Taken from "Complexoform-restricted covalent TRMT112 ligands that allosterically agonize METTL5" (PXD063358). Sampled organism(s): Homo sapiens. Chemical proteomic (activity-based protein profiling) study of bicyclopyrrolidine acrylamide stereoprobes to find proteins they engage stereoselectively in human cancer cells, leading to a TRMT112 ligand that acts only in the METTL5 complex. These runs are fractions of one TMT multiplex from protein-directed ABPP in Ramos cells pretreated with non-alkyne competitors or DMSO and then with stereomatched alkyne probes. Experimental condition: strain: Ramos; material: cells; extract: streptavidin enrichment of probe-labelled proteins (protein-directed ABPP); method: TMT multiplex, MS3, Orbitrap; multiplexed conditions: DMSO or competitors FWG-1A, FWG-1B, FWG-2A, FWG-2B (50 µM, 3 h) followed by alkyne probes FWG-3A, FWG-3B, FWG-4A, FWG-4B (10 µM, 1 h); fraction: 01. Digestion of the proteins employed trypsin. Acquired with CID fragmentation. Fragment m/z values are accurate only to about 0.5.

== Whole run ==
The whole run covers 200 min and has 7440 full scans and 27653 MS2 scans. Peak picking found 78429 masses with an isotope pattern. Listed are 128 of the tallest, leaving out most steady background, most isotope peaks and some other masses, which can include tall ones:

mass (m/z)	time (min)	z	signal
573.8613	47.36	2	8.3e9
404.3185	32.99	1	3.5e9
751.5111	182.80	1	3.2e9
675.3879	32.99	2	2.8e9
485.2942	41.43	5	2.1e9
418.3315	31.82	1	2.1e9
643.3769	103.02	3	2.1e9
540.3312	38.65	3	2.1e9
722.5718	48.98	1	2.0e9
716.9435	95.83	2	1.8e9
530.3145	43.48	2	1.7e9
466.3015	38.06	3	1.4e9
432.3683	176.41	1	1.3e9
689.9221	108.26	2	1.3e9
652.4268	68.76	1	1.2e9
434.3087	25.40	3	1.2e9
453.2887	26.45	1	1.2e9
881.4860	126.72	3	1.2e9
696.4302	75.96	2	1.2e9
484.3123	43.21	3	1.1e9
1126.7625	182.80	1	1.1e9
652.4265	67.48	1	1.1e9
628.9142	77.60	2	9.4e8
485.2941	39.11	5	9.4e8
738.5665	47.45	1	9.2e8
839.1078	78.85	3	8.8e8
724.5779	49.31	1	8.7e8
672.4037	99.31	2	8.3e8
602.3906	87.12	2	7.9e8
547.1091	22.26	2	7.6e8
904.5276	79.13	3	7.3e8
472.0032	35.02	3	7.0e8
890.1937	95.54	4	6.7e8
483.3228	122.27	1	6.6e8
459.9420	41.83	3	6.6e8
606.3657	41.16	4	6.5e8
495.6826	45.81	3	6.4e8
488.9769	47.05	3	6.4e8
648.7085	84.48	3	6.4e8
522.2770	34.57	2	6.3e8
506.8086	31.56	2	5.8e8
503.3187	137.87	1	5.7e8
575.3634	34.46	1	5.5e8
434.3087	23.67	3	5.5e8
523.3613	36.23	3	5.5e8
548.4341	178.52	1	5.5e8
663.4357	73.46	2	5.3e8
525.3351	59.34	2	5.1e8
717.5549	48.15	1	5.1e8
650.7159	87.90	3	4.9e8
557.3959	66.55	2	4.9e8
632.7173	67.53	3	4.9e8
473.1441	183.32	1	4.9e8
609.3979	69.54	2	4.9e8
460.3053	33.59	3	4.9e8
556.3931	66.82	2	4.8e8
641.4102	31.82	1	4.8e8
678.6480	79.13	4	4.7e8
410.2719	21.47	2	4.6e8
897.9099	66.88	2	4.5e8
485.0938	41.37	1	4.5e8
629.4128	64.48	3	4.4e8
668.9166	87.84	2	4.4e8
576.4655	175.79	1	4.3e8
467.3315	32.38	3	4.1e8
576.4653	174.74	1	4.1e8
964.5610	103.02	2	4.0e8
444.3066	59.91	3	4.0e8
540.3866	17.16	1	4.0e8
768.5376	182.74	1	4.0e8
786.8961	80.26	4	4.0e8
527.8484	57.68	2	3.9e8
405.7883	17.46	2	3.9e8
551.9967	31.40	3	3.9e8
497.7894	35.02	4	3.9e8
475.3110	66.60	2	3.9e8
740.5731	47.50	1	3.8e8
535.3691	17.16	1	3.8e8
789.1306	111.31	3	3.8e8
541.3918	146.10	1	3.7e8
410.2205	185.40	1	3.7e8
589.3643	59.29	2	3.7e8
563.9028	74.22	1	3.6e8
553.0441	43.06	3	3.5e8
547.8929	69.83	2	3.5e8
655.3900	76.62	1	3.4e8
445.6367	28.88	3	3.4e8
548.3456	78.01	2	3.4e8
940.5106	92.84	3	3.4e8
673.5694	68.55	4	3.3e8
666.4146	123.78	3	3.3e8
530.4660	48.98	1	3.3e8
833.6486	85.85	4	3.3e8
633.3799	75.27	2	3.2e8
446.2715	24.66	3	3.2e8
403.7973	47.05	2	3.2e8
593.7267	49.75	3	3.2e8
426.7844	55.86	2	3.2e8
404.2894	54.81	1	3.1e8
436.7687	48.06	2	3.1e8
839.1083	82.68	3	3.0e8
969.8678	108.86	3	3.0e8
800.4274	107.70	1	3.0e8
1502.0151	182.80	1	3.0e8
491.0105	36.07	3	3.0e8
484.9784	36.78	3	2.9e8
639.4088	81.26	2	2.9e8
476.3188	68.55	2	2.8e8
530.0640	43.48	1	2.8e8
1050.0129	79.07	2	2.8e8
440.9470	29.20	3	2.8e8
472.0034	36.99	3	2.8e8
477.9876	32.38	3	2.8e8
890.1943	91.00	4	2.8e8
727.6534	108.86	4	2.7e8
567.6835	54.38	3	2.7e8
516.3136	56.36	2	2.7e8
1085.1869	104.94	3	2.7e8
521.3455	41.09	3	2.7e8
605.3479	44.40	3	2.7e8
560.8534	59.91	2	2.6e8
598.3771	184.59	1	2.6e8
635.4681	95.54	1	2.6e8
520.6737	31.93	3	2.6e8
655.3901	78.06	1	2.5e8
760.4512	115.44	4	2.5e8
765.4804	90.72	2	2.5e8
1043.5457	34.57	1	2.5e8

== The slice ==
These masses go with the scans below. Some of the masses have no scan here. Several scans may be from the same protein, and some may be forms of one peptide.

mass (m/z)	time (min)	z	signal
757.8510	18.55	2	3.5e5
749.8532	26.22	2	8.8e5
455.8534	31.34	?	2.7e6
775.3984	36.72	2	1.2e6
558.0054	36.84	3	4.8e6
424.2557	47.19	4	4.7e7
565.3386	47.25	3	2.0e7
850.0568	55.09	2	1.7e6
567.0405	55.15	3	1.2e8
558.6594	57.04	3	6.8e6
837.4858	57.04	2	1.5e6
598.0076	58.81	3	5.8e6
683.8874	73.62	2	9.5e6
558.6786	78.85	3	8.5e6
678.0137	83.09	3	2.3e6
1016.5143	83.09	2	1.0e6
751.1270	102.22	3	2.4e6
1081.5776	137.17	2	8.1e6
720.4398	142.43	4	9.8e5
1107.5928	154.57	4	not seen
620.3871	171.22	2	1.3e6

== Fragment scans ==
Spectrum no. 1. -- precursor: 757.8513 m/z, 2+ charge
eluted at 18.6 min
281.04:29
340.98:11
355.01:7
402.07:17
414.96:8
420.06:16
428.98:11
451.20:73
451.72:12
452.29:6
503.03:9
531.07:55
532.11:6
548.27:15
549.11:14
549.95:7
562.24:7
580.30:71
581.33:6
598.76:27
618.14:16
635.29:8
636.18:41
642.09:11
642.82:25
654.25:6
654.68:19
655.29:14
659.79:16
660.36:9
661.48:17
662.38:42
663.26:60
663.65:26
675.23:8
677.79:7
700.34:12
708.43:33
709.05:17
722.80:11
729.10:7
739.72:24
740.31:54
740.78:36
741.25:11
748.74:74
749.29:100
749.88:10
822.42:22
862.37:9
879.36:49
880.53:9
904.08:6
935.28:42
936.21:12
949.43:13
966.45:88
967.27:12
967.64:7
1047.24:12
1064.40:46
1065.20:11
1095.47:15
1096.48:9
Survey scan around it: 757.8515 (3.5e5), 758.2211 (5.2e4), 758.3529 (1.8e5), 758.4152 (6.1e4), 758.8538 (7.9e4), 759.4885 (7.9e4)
Identified fragments: 402.07 b3-18; 420.06 b3; 451.20 y1; 531.07 b4-18; 548.27 y7^2; 549.11 b4; 549.95 b4 isotope; 562.24 y2-18; 580.30 y2; 581.33 y2 isotope; 598.76 y8^2; 618.14 b5-18; 636.18 b5; 654.25 y9-18^2; 663.26 y9^2; 675.23 b6-18; 708.43 y3; 748.74 precursor-18^2; 822.42 y4; 862.37 y5-17; 879.36 y5; 880.53 y5 isotope; 935.28 b8; 936.21 b8 isotope; 949.43 y6-17; 966.45 y6; 967.27 y6 isotope; 1047.24 b9-17; 1064.40 b9; 1095.47 y7; 1096.48 y7 isotope
Suggested sequence: (ac)-M(ox)ETESGNQEK(tmtpro)
How sure: 0.99
Source protein: La-related protein 7 (LARP7, Q4G0J3)

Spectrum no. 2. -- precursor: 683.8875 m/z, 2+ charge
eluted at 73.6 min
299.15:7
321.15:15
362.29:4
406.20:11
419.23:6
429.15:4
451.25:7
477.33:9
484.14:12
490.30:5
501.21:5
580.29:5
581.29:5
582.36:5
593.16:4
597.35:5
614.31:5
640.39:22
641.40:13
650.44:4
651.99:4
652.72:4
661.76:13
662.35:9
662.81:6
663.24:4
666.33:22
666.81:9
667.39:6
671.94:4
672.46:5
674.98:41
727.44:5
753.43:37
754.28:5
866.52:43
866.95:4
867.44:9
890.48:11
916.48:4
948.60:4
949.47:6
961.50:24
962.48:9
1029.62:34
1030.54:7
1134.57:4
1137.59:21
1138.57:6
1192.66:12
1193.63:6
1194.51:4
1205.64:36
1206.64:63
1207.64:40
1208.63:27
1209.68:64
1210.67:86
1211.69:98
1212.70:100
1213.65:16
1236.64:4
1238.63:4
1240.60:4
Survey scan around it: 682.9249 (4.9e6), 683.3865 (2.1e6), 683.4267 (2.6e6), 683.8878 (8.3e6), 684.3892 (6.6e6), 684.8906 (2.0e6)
Identified fragments: 321.15 y2-17; 406.20 b1; 477.33 b2; 484.14 y3-17; 501.21 y3; 597.35 y4-17; 614.31 y4; 640.39 b3; 674.98 precursor-18^2; 727.44 y5; 753.43 b4; 754.28 b4 isotope; 866.52 b5; 890.48 y6; 961.50 y7; 962.48 y7 isotope; 1029.62 b6; 1030.54 b6 isotope; 1192.66 b7; 1193.63 b7 isotope
Suggested sequence: (tmtpro)-TAYLLYYR
How sure: 0.99
Source protein: Ubiquitin carboxyl-terminal hydrolase 10 (USP10, Q14694)

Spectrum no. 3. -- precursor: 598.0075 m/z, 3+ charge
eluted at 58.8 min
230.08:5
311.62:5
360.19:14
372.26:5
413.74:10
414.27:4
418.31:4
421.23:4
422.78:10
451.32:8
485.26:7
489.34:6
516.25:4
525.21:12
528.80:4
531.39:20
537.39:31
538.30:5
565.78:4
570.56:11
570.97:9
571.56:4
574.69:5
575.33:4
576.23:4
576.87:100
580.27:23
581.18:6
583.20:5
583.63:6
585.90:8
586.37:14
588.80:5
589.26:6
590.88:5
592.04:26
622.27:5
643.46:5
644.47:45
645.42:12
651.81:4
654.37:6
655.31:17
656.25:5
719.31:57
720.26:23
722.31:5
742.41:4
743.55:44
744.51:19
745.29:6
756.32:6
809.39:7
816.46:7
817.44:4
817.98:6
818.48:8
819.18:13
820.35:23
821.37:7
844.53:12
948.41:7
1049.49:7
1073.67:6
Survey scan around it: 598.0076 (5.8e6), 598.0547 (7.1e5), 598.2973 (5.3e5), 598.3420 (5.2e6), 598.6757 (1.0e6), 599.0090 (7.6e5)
Identified fragments: 311.62 y4^2; 360.19 y5^2; 418.31 b1; 422.78 b5^2; 485.26 y3; 525.21 y8^2; 531.39 b2; 537.39 b7^2; 574.69 y9^2; 576.87 b8-18^2; 586.37 b8^2; 592.04 precursor-18^3; 622.27 y4; 644.47 b3; 645.42 b3 isotope; 654.37 b9^2; 719.31 y5; 720.26 y5 isotope; 743.55 b4; 744.51 b4 isotope; 820.35 y6; 821.37 y6 isotope; 844.53 b5; 948.41 y7; 1049.49 y8; 1073.67 b7
Suggested sequence: (tmtpro)-ILIVTQTPHYM(ox)R
How sure: 0.99
Source protein: La-related protein 1 (LARP1, Q6PKG0)

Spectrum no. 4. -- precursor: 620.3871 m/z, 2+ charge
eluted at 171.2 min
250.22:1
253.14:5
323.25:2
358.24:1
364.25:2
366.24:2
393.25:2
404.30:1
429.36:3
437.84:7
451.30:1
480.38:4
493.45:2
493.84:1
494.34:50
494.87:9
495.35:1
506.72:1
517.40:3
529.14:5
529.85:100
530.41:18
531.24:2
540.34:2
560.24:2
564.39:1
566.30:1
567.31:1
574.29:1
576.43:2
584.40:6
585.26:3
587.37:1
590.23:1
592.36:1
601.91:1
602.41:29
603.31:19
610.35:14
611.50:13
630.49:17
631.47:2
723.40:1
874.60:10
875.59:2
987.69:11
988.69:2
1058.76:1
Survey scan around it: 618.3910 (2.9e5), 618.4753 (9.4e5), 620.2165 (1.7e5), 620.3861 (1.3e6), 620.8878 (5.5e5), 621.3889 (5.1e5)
Identified fragments: 253.14 y2; 366.24 y3; 517.40 b2; 602.41 a3; 610.35 y5; 630.49 b3; 631.47 b3 isotope; 874.60 b5; 875.59 b5 isotope; 987.69 b6; 988.69 b6 isotope; 1058.76 b7
Suggested sequence: (tmtpro)-VLLPFIAY
How sure: 0.99
Source protein: General transcription factor 3C polypeptide 5 (GTF3C5, Q9Y5Q8)

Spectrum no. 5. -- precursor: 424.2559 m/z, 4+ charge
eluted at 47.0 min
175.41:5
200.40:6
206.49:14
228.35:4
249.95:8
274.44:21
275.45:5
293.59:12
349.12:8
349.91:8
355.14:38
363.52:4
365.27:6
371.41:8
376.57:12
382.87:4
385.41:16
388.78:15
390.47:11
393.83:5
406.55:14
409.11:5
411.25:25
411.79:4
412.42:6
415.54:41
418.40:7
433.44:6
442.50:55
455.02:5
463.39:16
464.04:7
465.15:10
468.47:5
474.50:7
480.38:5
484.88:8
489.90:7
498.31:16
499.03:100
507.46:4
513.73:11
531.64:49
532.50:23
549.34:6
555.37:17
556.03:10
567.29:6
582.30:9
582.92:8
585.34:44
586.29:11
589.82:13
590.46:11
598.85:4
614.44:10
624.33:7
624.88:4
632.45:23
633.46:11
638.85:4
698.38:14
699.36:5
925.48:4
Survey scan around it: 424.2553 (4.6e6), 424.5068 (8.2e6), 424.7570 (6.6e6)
Identified fragments: 349.91 y6^2; 355.14 y9^3; 385.41 b4^2; 388.78 y10^3; 406.55 y7^2; 411.25 y3; 418.40 b1; 442.50 b5^2; 463.39 y8^2; 480.38 y4-18; 498.31 y4; 499.03 b6^2; 531.64 y9^2; 555.37 b7^2; 567.29 y5-18; 582.30 y10^2; 585.34 y5; 586.29 y5 isotope; 598.85 b8^2; 614.44 b3-18; 632.45 b3; 633.46 b3 isotope; 638.85 y11^2; 698.38 y6; 699.36 y6 isotope; 925.48 y8
Suggested sequence: (tmtpro)-LLTHNLLSSHVR
How sure: 0.99
Source protein: Multifunctional methyltransferase subunit TRM112-like protein (TRMT112, Q9UI30)

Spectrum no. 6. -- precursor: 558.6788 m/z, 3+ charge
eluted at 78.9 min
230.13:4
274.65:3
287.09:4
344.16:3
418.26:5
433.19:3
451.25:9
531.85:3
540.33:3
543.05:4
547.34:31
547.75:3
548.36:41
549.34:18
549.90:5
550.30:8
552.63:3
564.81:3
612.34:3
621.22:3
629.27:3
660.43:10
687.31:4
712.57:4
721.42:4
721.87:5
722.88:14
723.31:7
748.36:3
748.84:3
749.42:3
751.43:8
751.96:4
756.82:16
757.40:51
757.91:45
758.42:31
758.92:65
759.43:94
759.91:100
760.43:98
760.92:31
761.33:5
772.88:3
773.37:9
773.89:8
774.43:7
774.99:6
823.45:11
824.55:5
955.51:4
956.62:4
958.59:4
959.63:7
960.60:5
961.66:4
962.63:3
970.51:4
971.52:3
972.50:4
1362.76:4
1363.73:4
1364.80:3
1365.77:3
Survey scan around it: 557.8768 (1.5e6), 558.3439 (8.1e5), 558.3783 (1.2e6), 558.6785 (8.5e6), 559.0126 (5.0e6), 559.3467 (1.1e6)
Identified fragments: 418.26 b1; 451.25 y1; 547.34 b2; 548.36 y2; 549.34 y2 isotope; 612.34 b7^2; 660.43 b3; 823.45 b4; 824.55 b4 isotope; 970.51 b5; 971.52 b5 isotope
Suggested sequence: (tmtpro)-LELYFRPK(tmtpro)
How sure: 0.90
Source protein: General transcription factor 3C polypeptide 5 (GTF3C5, Q9Y5Q8)

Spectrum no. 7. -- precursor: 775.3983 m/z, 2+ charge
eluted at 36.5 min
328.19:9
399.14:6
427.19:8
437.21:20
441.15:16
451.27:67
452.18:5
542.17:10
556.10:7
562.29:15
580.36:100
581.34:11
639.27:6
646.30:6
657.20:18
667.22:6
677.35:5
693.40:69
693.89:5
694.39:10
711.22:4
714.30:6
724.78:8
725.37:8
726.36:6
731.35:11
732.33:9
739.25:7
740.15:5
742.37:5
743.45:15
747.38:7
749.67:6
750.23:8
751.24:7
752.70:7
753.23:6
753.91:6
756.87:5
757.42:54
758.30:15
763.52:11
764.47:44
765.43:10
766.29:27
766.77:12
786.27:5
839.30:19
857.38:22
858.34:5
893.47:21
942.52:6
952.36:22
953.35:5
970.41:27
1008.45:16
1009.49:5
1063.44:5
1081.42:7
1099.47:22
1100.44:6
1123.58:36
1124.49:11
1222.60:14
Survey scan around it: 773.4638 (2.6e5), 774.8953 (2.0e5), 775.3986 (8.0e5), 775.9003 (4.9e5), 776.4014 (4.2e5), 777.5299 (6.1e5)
Identified fragments: 328.19 b3; 399.14 a4; 427.19 b4; 451.27 y1; 452.18 y1 isotope; 542.17 b5; 562.29 y2-18 or y7^2; 580.36 y2; 581.34 y2 isotope; 639.27 b6-18; 657.20 b6; 693.40 y3; 725.37 y10^2; 747.38 y4-17; 764.47 y4; 765.43 y4 isotope; 766.29 precursor-18^2; 786.27 b7; 839.30 b8-18; 857.38 b8; 858.34 b8 isotope; 893.47 y5; 952.36 b9-18; 953.35 b9-18 isotope; 970.41 b9; 1008.45 y6; 1009.49 y6 isotope; 1081.42 b10-18; 1099.47 b10; 1100.44 b10 isotope; 1123.58 y7; 1124.49 y7 isotope; 1222.60 y8
Suggested sequence: TPEVDDEALEK(tmtpro)
How sure: 0.99
Source protein: Beta-lactoglobulin (LGB, P02754, Bos taurus), a common contaminant

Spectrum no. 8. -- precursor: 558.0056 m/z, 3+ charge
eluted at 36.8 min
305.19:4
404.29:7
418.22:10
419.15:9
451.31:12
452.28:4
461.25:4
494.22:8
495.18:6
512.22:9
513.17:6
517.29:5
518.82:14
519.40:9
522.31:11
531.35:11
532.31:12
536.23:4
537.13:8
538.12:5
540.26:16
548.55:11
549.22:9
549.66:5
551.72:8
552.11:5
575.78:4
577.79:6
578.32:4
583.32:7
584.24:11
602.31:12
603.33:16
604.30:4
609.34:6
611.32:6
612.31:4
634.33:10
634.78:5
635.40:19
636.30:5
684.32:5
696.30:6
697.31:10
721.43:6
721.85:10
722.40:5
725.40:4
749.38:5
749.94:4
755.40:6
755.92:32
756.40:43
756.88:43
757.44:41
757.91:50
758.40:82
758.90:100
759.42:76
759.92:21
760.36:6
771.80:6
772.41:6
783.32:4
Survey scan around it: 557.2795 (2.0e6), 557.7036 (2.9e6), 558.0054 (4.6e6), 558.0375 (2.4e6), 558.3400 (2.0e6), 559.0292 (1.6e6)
Identified fragments: 451.31 y1; 452.28 y1 isotope; 461.25 b1; 522.31 y2 or y7^2; 532.31 b7^2; 602.31 b9-18^2; 609.34 y3
Suggested sequence: (tmtpro)-RPALFSSSAK(tmtpro)
How sure: 0.90
Source protein: General transcription factor 3C polypeptide 5 (GTF3C5, Q9Y5Q8)

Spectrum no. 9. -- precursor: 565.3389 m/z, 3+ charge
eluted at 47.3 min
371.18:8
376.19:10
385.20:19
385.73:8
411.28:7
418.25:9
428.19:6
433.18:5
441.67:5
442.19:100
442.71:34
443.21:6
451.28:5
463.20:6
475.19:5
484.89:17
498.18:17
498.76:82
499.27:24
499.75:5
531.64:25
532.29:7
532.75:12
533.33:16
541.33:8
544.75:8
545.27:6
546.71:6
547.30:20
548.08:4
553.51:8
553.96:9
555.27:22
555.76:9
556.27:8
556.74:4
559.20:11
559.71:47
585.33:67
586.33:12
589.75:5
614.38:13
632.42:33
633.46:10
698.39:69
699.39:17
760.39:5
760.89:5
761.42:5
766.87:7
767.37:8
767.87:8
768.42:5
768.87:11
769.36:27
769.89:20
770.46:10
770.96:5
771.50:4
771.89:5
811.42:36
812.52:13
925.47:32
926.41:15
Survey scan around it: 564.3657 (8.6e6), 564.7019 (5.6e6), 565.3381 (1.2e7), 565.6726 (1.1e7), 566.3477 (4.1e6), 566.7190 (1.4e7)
The same neutral mass as scan 5, in a different charge state and at about the same time. The peaks in common include that scan's b5^2, b6^2, b7^2, y3, y4, y5, y6 and y8.
Identified fragments: 385.20 b4^2; 411.28 y3; 418.25 b1; 442.19 b5^2; 498.18 y4; 498.76 b6^2; 531.64 y9^2 or b2; 555.27 b7^2; 559.71 precursor-18^3; 585.33 y5; 586.33 y5 isotope; 614.38 b3-18; 632.42 b3; 633.46 b3 isotope; 698.39 y6; 699.39 y6 isotope; 769.36 b4; 811.42 y7; 812.52 y7 isotope; 925.47 y8; 926.41 y8 isotope
Suggested sequence: (tmtpro)-LLTHNLLSSHVR
How sure: 0.99
Source protein: Multifunctional methyltransferase subunit TRM112-like protein (TRMT112, Q9UI30)

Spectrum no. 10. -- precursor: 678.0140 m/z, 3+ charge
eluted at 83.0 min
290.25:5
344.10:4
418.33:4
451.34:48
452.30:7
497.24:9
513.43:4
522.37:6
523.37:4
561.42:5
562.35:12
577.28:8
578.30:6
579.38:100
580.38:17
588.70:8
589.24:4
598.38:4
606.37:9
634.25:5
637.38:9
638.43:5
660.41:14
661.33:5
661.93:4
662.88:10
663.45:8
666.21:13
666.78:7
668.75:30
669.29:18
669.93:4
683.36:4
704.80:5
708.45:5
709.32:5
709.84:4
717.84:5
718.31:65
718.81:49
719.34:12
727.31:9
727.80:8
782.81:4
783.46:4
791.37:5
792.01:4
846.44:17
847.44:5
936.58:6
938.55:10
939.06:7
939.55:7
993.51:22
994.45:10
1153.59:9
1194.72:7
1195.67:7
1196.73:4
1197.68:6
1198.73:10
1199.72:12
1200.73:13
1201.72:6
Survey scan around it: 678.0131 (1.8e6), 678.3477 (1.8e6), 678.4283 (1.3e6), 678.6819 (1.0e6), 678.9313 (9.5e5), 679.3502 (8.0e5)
Identified fragments: 290.25 y2^2; 451.34 y1; 452.30 y1 isotope; 497.24 b5^2; 561.42 y2-18; 562.35 y2-17; 577.28 b6^2; 579.38 y2; 580.38 y2 isotope; 660.41 y3-18; 661.33 y3-18 isotope; 668.75 b8-18^2; 683.36 b3; 718.31 b9-18^2; 727.31 b9^2; 791.37 b10^2; 846.44 b4; 847.44 b4 isotope; 993.51 b5; 994.45 b5 isotope; 1153.59 b6
Suggested sequence: (tmtpro)-AFC(cam)YFC(cam)NSVQK(tmtpro)
How sure: 0.99
Source protein: Zinc finger protein 330 (ZNF330, Q9Y3S2)

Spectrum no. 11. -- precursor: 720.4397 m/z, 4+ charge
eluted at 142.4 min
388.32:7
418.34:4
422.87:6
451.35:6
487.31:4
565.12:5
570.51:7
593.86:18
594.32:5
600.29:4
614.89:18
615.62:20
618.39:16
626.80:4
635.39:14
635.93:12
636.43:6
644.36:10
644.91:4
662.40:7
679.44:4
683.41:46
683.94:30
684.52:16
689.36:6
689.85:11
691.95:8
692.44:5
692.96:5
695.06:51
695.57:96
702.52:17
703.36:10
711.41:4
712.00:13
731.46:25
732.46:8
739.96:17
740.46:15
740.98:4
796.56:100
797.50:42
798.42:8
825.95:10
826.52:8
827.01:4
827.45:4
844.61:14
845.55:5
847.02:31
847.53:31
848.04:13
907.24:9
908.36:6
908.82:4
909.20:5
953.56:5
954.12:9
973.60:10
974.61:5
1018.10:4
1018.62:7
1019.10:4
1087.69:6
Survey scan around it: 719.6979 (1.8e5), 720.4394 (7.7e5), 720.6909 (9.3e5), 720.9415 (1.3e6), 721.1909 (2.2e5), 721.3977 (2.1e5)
Identified fragments: 418.34 b1; 614.89 y8^2; 618.39 b3; 683.41 y9^2; 691.95 b10-18^2; 695.57 b13^3; 731.46 b4; 732.46 b4 isotope; 739.96 y10^2; 796.56 y7 or y11^2; 825.95 b12^2; 844.61 b5; 845.55 b5 isotope; 847.02 y12^2; 953.56 y14^2; 973.60 b6; 974.61 b6 isotope; 1018.10 y15^2; 1087.69 b7
Suggested sequence: (tmtpro)-IAELLENVTLIHK(tmtpro)PVSLQPR
How sure: 0.99
Source protein: Ubiquitin carboxyl-terminal hydrolase 10 (USP10, Q14694)

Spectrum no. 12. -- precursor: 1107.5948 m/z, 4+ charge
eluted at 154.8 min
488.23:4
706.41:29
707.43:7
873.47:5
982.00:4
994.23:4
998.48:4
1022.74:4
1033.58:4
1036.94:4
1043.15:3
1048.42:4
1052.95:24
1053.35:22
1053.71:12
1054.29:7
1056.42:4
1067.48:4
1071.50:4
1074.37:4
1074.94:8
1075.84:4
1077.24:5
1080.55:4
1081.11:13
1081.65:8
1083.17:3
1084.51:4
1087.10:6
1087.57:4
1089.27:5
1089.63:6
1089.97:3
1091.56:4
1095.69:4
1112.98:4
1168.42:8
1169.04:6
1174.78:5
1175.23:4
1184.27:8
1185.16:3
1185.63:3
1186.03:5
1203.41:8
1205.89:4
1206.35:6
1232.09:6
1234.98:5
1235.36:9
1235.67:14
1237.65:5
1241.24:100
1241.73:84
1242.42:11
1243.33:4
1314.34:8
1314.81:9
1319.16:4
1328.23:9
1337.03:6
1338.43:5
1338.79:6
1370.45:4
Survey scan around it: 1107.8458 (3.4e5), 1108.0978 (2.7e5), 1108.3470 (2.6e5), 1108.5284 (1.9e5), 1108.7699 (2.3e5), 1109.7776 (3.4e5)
Identified fragments: -
Suggested sequence: none found

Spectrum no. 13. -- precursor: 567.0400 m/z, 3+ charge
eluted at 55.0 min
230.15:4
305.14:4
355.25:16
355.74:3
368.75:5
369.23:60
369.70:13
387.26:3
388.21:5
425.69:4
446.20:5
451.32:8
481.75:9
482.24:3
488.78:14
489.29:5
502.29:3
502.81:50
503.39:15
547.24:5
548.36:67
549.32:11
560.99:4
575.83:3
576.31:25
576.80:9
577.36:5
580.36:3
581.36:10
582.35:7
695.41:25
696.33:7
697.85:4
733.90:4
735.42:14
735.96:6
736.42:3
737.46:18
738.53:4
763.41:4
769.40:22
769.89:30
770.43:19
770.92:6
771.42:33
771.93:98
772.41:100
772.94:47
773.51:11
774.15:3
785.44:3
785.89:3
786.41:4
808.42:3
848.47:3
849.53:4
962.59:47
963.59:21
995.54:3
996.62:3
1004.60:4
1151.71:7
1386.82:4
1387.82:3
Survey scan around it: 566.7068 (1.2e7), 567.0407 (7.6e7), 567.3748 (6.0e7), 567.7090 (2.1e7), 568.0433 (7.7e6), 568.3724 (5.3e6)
Identified fragments: 369.23 b1^2; 451.32 y1; 481.75 y6^2; 502.81 b4^2; 548.36 y2; 549.32 y2 isotope; 576.31 b5^2; 695.41 y3; 696.33 y3 isotope; 737.46 b1; 738.53 b1 isotope; 808.42 y4; 848.47 y5-17; 962.59 y6; 963.59 y6 isotope; 1004.60 b4; 1151.71 b5
Suggested sequence: (tmtpro)-K(tmtpro)PGIFPK(tmtpro)
How sure: 0.99
Source protein: La-related protein 7 (LARP7, Q4G0J3)

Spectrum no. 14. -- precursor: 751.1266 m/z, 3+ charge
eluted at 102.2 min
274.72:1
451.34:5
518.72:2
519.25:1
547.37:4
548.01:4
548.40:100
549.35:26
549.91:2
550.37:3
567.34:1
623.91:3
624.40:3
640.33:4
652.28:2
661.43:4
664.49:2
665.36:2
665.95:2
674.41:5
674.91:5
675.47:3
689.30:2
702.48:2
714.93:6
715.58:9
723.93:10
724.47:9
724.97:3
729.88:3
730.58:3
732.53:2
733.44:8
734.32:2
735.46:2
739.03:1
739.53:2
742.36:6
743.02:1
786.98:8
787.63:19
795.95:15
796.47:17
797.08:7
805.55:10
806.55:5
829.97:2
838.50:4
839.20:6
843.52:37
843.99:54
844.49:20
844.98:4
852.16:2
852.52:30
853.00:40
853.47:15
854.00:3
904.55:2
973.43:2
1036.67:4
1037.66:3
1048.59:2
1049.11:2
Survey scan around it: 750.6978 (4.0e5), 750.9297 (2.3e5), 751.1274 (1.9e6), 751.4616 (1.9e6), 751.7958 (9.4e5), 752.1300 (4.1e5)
Identified fragments: 451.34 y1; 548.40 y2; 549.35 y2 isotope; 623.91 b8^2; 674.41 b9^2; 723.93 b10^2; 730.58 y4-18; 786.98 b12-18^2; 795.95 b12^2; 805.55 y5; 806.55 y5 isotope; 843.52 b13-18^2; 853.00 b13^2; 904.55 y6; 1036.67 b6; 1037.66 b6 isotope
Suggested sequence: (tmtpro)-RLDLAYPLTVGSIPK(tmtpro)
How sure: 0.99
Source protein: E3 ubiquitin-protein ligase DTX1 (DTX1, Q86Y01)

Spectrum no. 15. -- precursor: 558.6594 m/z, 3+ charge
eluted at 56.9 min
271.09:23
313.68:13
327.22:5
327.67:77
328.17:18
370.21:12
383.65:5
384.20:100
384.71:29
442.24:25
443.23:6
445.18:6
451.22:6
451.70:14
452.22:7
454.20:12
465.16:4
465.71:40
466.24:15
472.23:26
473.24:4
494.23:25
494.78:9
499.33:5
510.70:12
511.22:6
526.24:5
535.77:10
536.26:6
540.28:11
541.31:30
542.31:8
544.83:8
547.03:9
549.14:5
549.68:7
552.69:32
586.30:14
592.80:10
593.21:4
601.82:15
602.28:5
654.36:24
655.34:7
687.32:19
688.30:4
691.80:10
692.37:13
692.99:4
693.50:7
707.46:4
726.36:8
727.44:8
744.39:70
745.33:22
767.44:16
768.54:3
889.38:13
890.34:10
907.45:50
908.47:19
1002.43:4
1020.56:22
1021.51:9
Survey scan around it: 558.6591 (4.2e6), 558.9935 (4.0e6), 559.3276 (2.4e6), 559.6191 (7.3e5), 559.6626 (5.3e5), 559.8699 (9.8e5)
Identified fragments: 271.09 b2^2; 327.67 b3^2; 384.20 b4^2; 442.24 b1; 443.23 b1 isotope; 445.18 y8-18^2; 454.20 y8^2 or y4-18; 465.71 b5^2; 472.23 y4; 473.24 y4 isotope; 494.23 b6^2; 510.70 y9^2; 535.77 b7-18^2; 541.31 b2; 542.31 b2 isotope; 544.83 b7^2; 552.69 precursor-18^3; 586.30 y5; 592.80 b8-18^2; 601.82 b8^2; 654.36 b3; 655.34 b3 isotope; 687.32 y6; 688.30 y6 isotope; 726.36 y7-18; 744.39 y7; 745.33 y7 isotope; 767.44 b4; 768.54 b4 isotope; 889.38 y8-18; 907.45 y8; 908.47 y8 isotope; 1020.56 y9; 1021.51 y9 isotope
Suggested sequence: (tmtpro)-HVLLYGTNPLSR
How sure: 0.99
Source protein: Histone deacetylase 7 (HDAC7, Q8WUI4)

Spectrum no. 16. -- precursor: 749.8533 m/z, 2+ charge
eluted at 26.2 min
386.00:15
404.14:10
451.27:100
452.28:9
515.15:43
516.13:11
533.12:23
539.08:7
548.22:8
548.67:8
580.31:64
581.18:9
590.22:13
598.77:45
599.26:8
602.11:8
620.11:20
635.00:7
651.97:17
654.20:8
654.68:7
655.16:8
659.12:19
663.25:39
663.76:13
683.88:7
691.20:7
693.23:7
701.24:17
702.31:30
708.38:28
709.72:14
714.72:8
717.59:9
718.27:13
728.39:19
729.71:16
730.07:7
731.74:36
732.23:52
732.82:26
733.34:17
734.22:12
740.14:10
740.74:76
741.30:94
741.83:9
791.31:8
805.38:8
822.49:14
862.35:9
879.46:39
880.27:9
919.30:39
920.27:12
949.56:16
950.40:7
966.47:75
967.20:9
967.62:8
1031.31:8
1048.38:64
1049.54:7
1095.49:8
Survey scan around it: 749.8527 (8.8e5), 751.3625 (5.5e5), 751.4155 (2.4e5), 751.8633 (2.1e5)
Compared with scan 1, the neutral mass is about 16.00 Da lighter. Recurring here: scan 1's y3, y4, y5, y6, y7, y7^2, y8^2 and y9^2. Moved by the same mass: scan 1's b3 to 404.14, b4 to 533.12, b5 to 620.11, b8 to 919.30, b9 to 1048.38.
Identified fragments: 404.14 b3; 451.27 y1; 452.28 y1 isotope; 515.15 b4-18; 516.13 b4-18 isotope; 533.12 b4; 548.22 y7^2; 580.31 y2; 581.18 y2 isotope; 598.77 y8^2; 602.11 b5-18; 620.11 b5; 659.12 b6-18; 663.25 y9^2; 708.38 y3; 741.30 precursor-18^2; 791.31 b7; 805.38 y4-17; 822.49 y4; 879.46 y5; 880.27 y5 isotope; 919.30 b8; 920.27 b8 isotope; 966.47 y6; 1031.31 b9-17; 1048.38 b9; 1049.54 b9 isotope; 1095.49 y7
Suggested sequence: (ac)-METESGNQEK(tmtpro)
How sure: 0.99
Source protein: La-related protein 7 (LARP7, Q4G0J3)

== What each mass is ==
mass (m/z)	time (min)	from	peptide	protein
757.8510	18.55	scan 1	(ac)-M(ox)ETESGNQEK(tmtpro)	LARP7
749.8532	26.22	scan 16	(ac)-METESGNQEK(tmtpro)	LARP7
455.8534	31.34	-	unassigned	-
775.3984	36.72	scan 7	TPEVDDEALEK(tmtpro)	LGB of Bos taurus, a contaminant
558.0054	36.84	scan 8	(tmtpro)-RPALFSSSAK(tmtpro)	GTF3C5
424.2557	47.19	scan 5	(tmtpro)-LLTHNLLSSHVR	TRMT112
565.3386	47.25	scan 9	(tmtpro)-LLTHNLLSSHVR	TRMT112
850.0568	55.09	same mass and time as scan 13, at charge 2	(tmtpro)-K(tmtpro)PGIFPK(tmtpro)	LARP7
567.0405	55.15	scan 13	(tmtpro)-K(tmtpro)PGIFPK(tmtpro)	LARP7
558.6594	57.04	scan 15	(tmtpro)-HVLLYGTNPLSR	HDAC7
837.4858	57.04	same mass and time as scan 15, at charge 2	(tmtpro)-HVLLYGTNPLSR	HDAC7
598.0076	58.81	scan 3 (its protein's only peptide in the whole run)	(tmtpro)-ILIVTQTPHYM(ox)R	LARP1 (rests on one peptide)
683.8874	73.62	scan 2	(tmtpro)-TAYLLYYR	USP10
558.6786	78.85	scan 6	(tmtpro)-LELYFRPK(tmtpro)	GTF3C5
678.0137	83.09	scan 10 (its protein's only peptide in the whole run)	(tmtpro)-AFC(cam)YFC(cam)NSVQK(tmtpro)	ZNF330 (rests on one peptide)
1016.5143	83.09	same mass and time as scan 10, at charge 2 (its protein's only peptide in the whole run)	(tmtpro)-AFC(cam)YFC(cam)NSVQK(tmtpro)	ZNF330 (rests on one peptide)
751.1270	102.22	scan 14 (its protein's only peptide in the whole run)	(tmtpro)-RLDLAYPLTVGSIPK(tmtpro)	DTX1 (rests on one peptide)
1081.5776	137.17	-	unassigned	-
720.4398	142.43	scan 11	(tmtpro)-IAELLENVTLIHK(tmtpro)PVSLQPR	USP10
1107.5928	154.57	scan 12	unassigned	-
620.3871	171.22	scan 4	(tmtpro)-VLLPFIAY	GTF3C5

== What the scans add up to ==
- Scans 1, 13 and 16: 2 peptides of La-related protein 7 (LARP7, Q4G0J3). These scans cover residues 1-10 and 196-202 of its 582 residues.
- Scans 2 and 11: 2 peptides of Ubiquitin carboxyl-terminal hydrolase 10 (USP10, Q14694). These scans cover residues 396-415 and 786-793 of its 798 residues.
- Scans 4, 6 and 8: 3 peptides of General transcription factor 3C polypeptide 5 (GTF3C5, Q9Y5Q8). These scans cover residues 60-67, 282-289 and 463-472 of its 519 residues.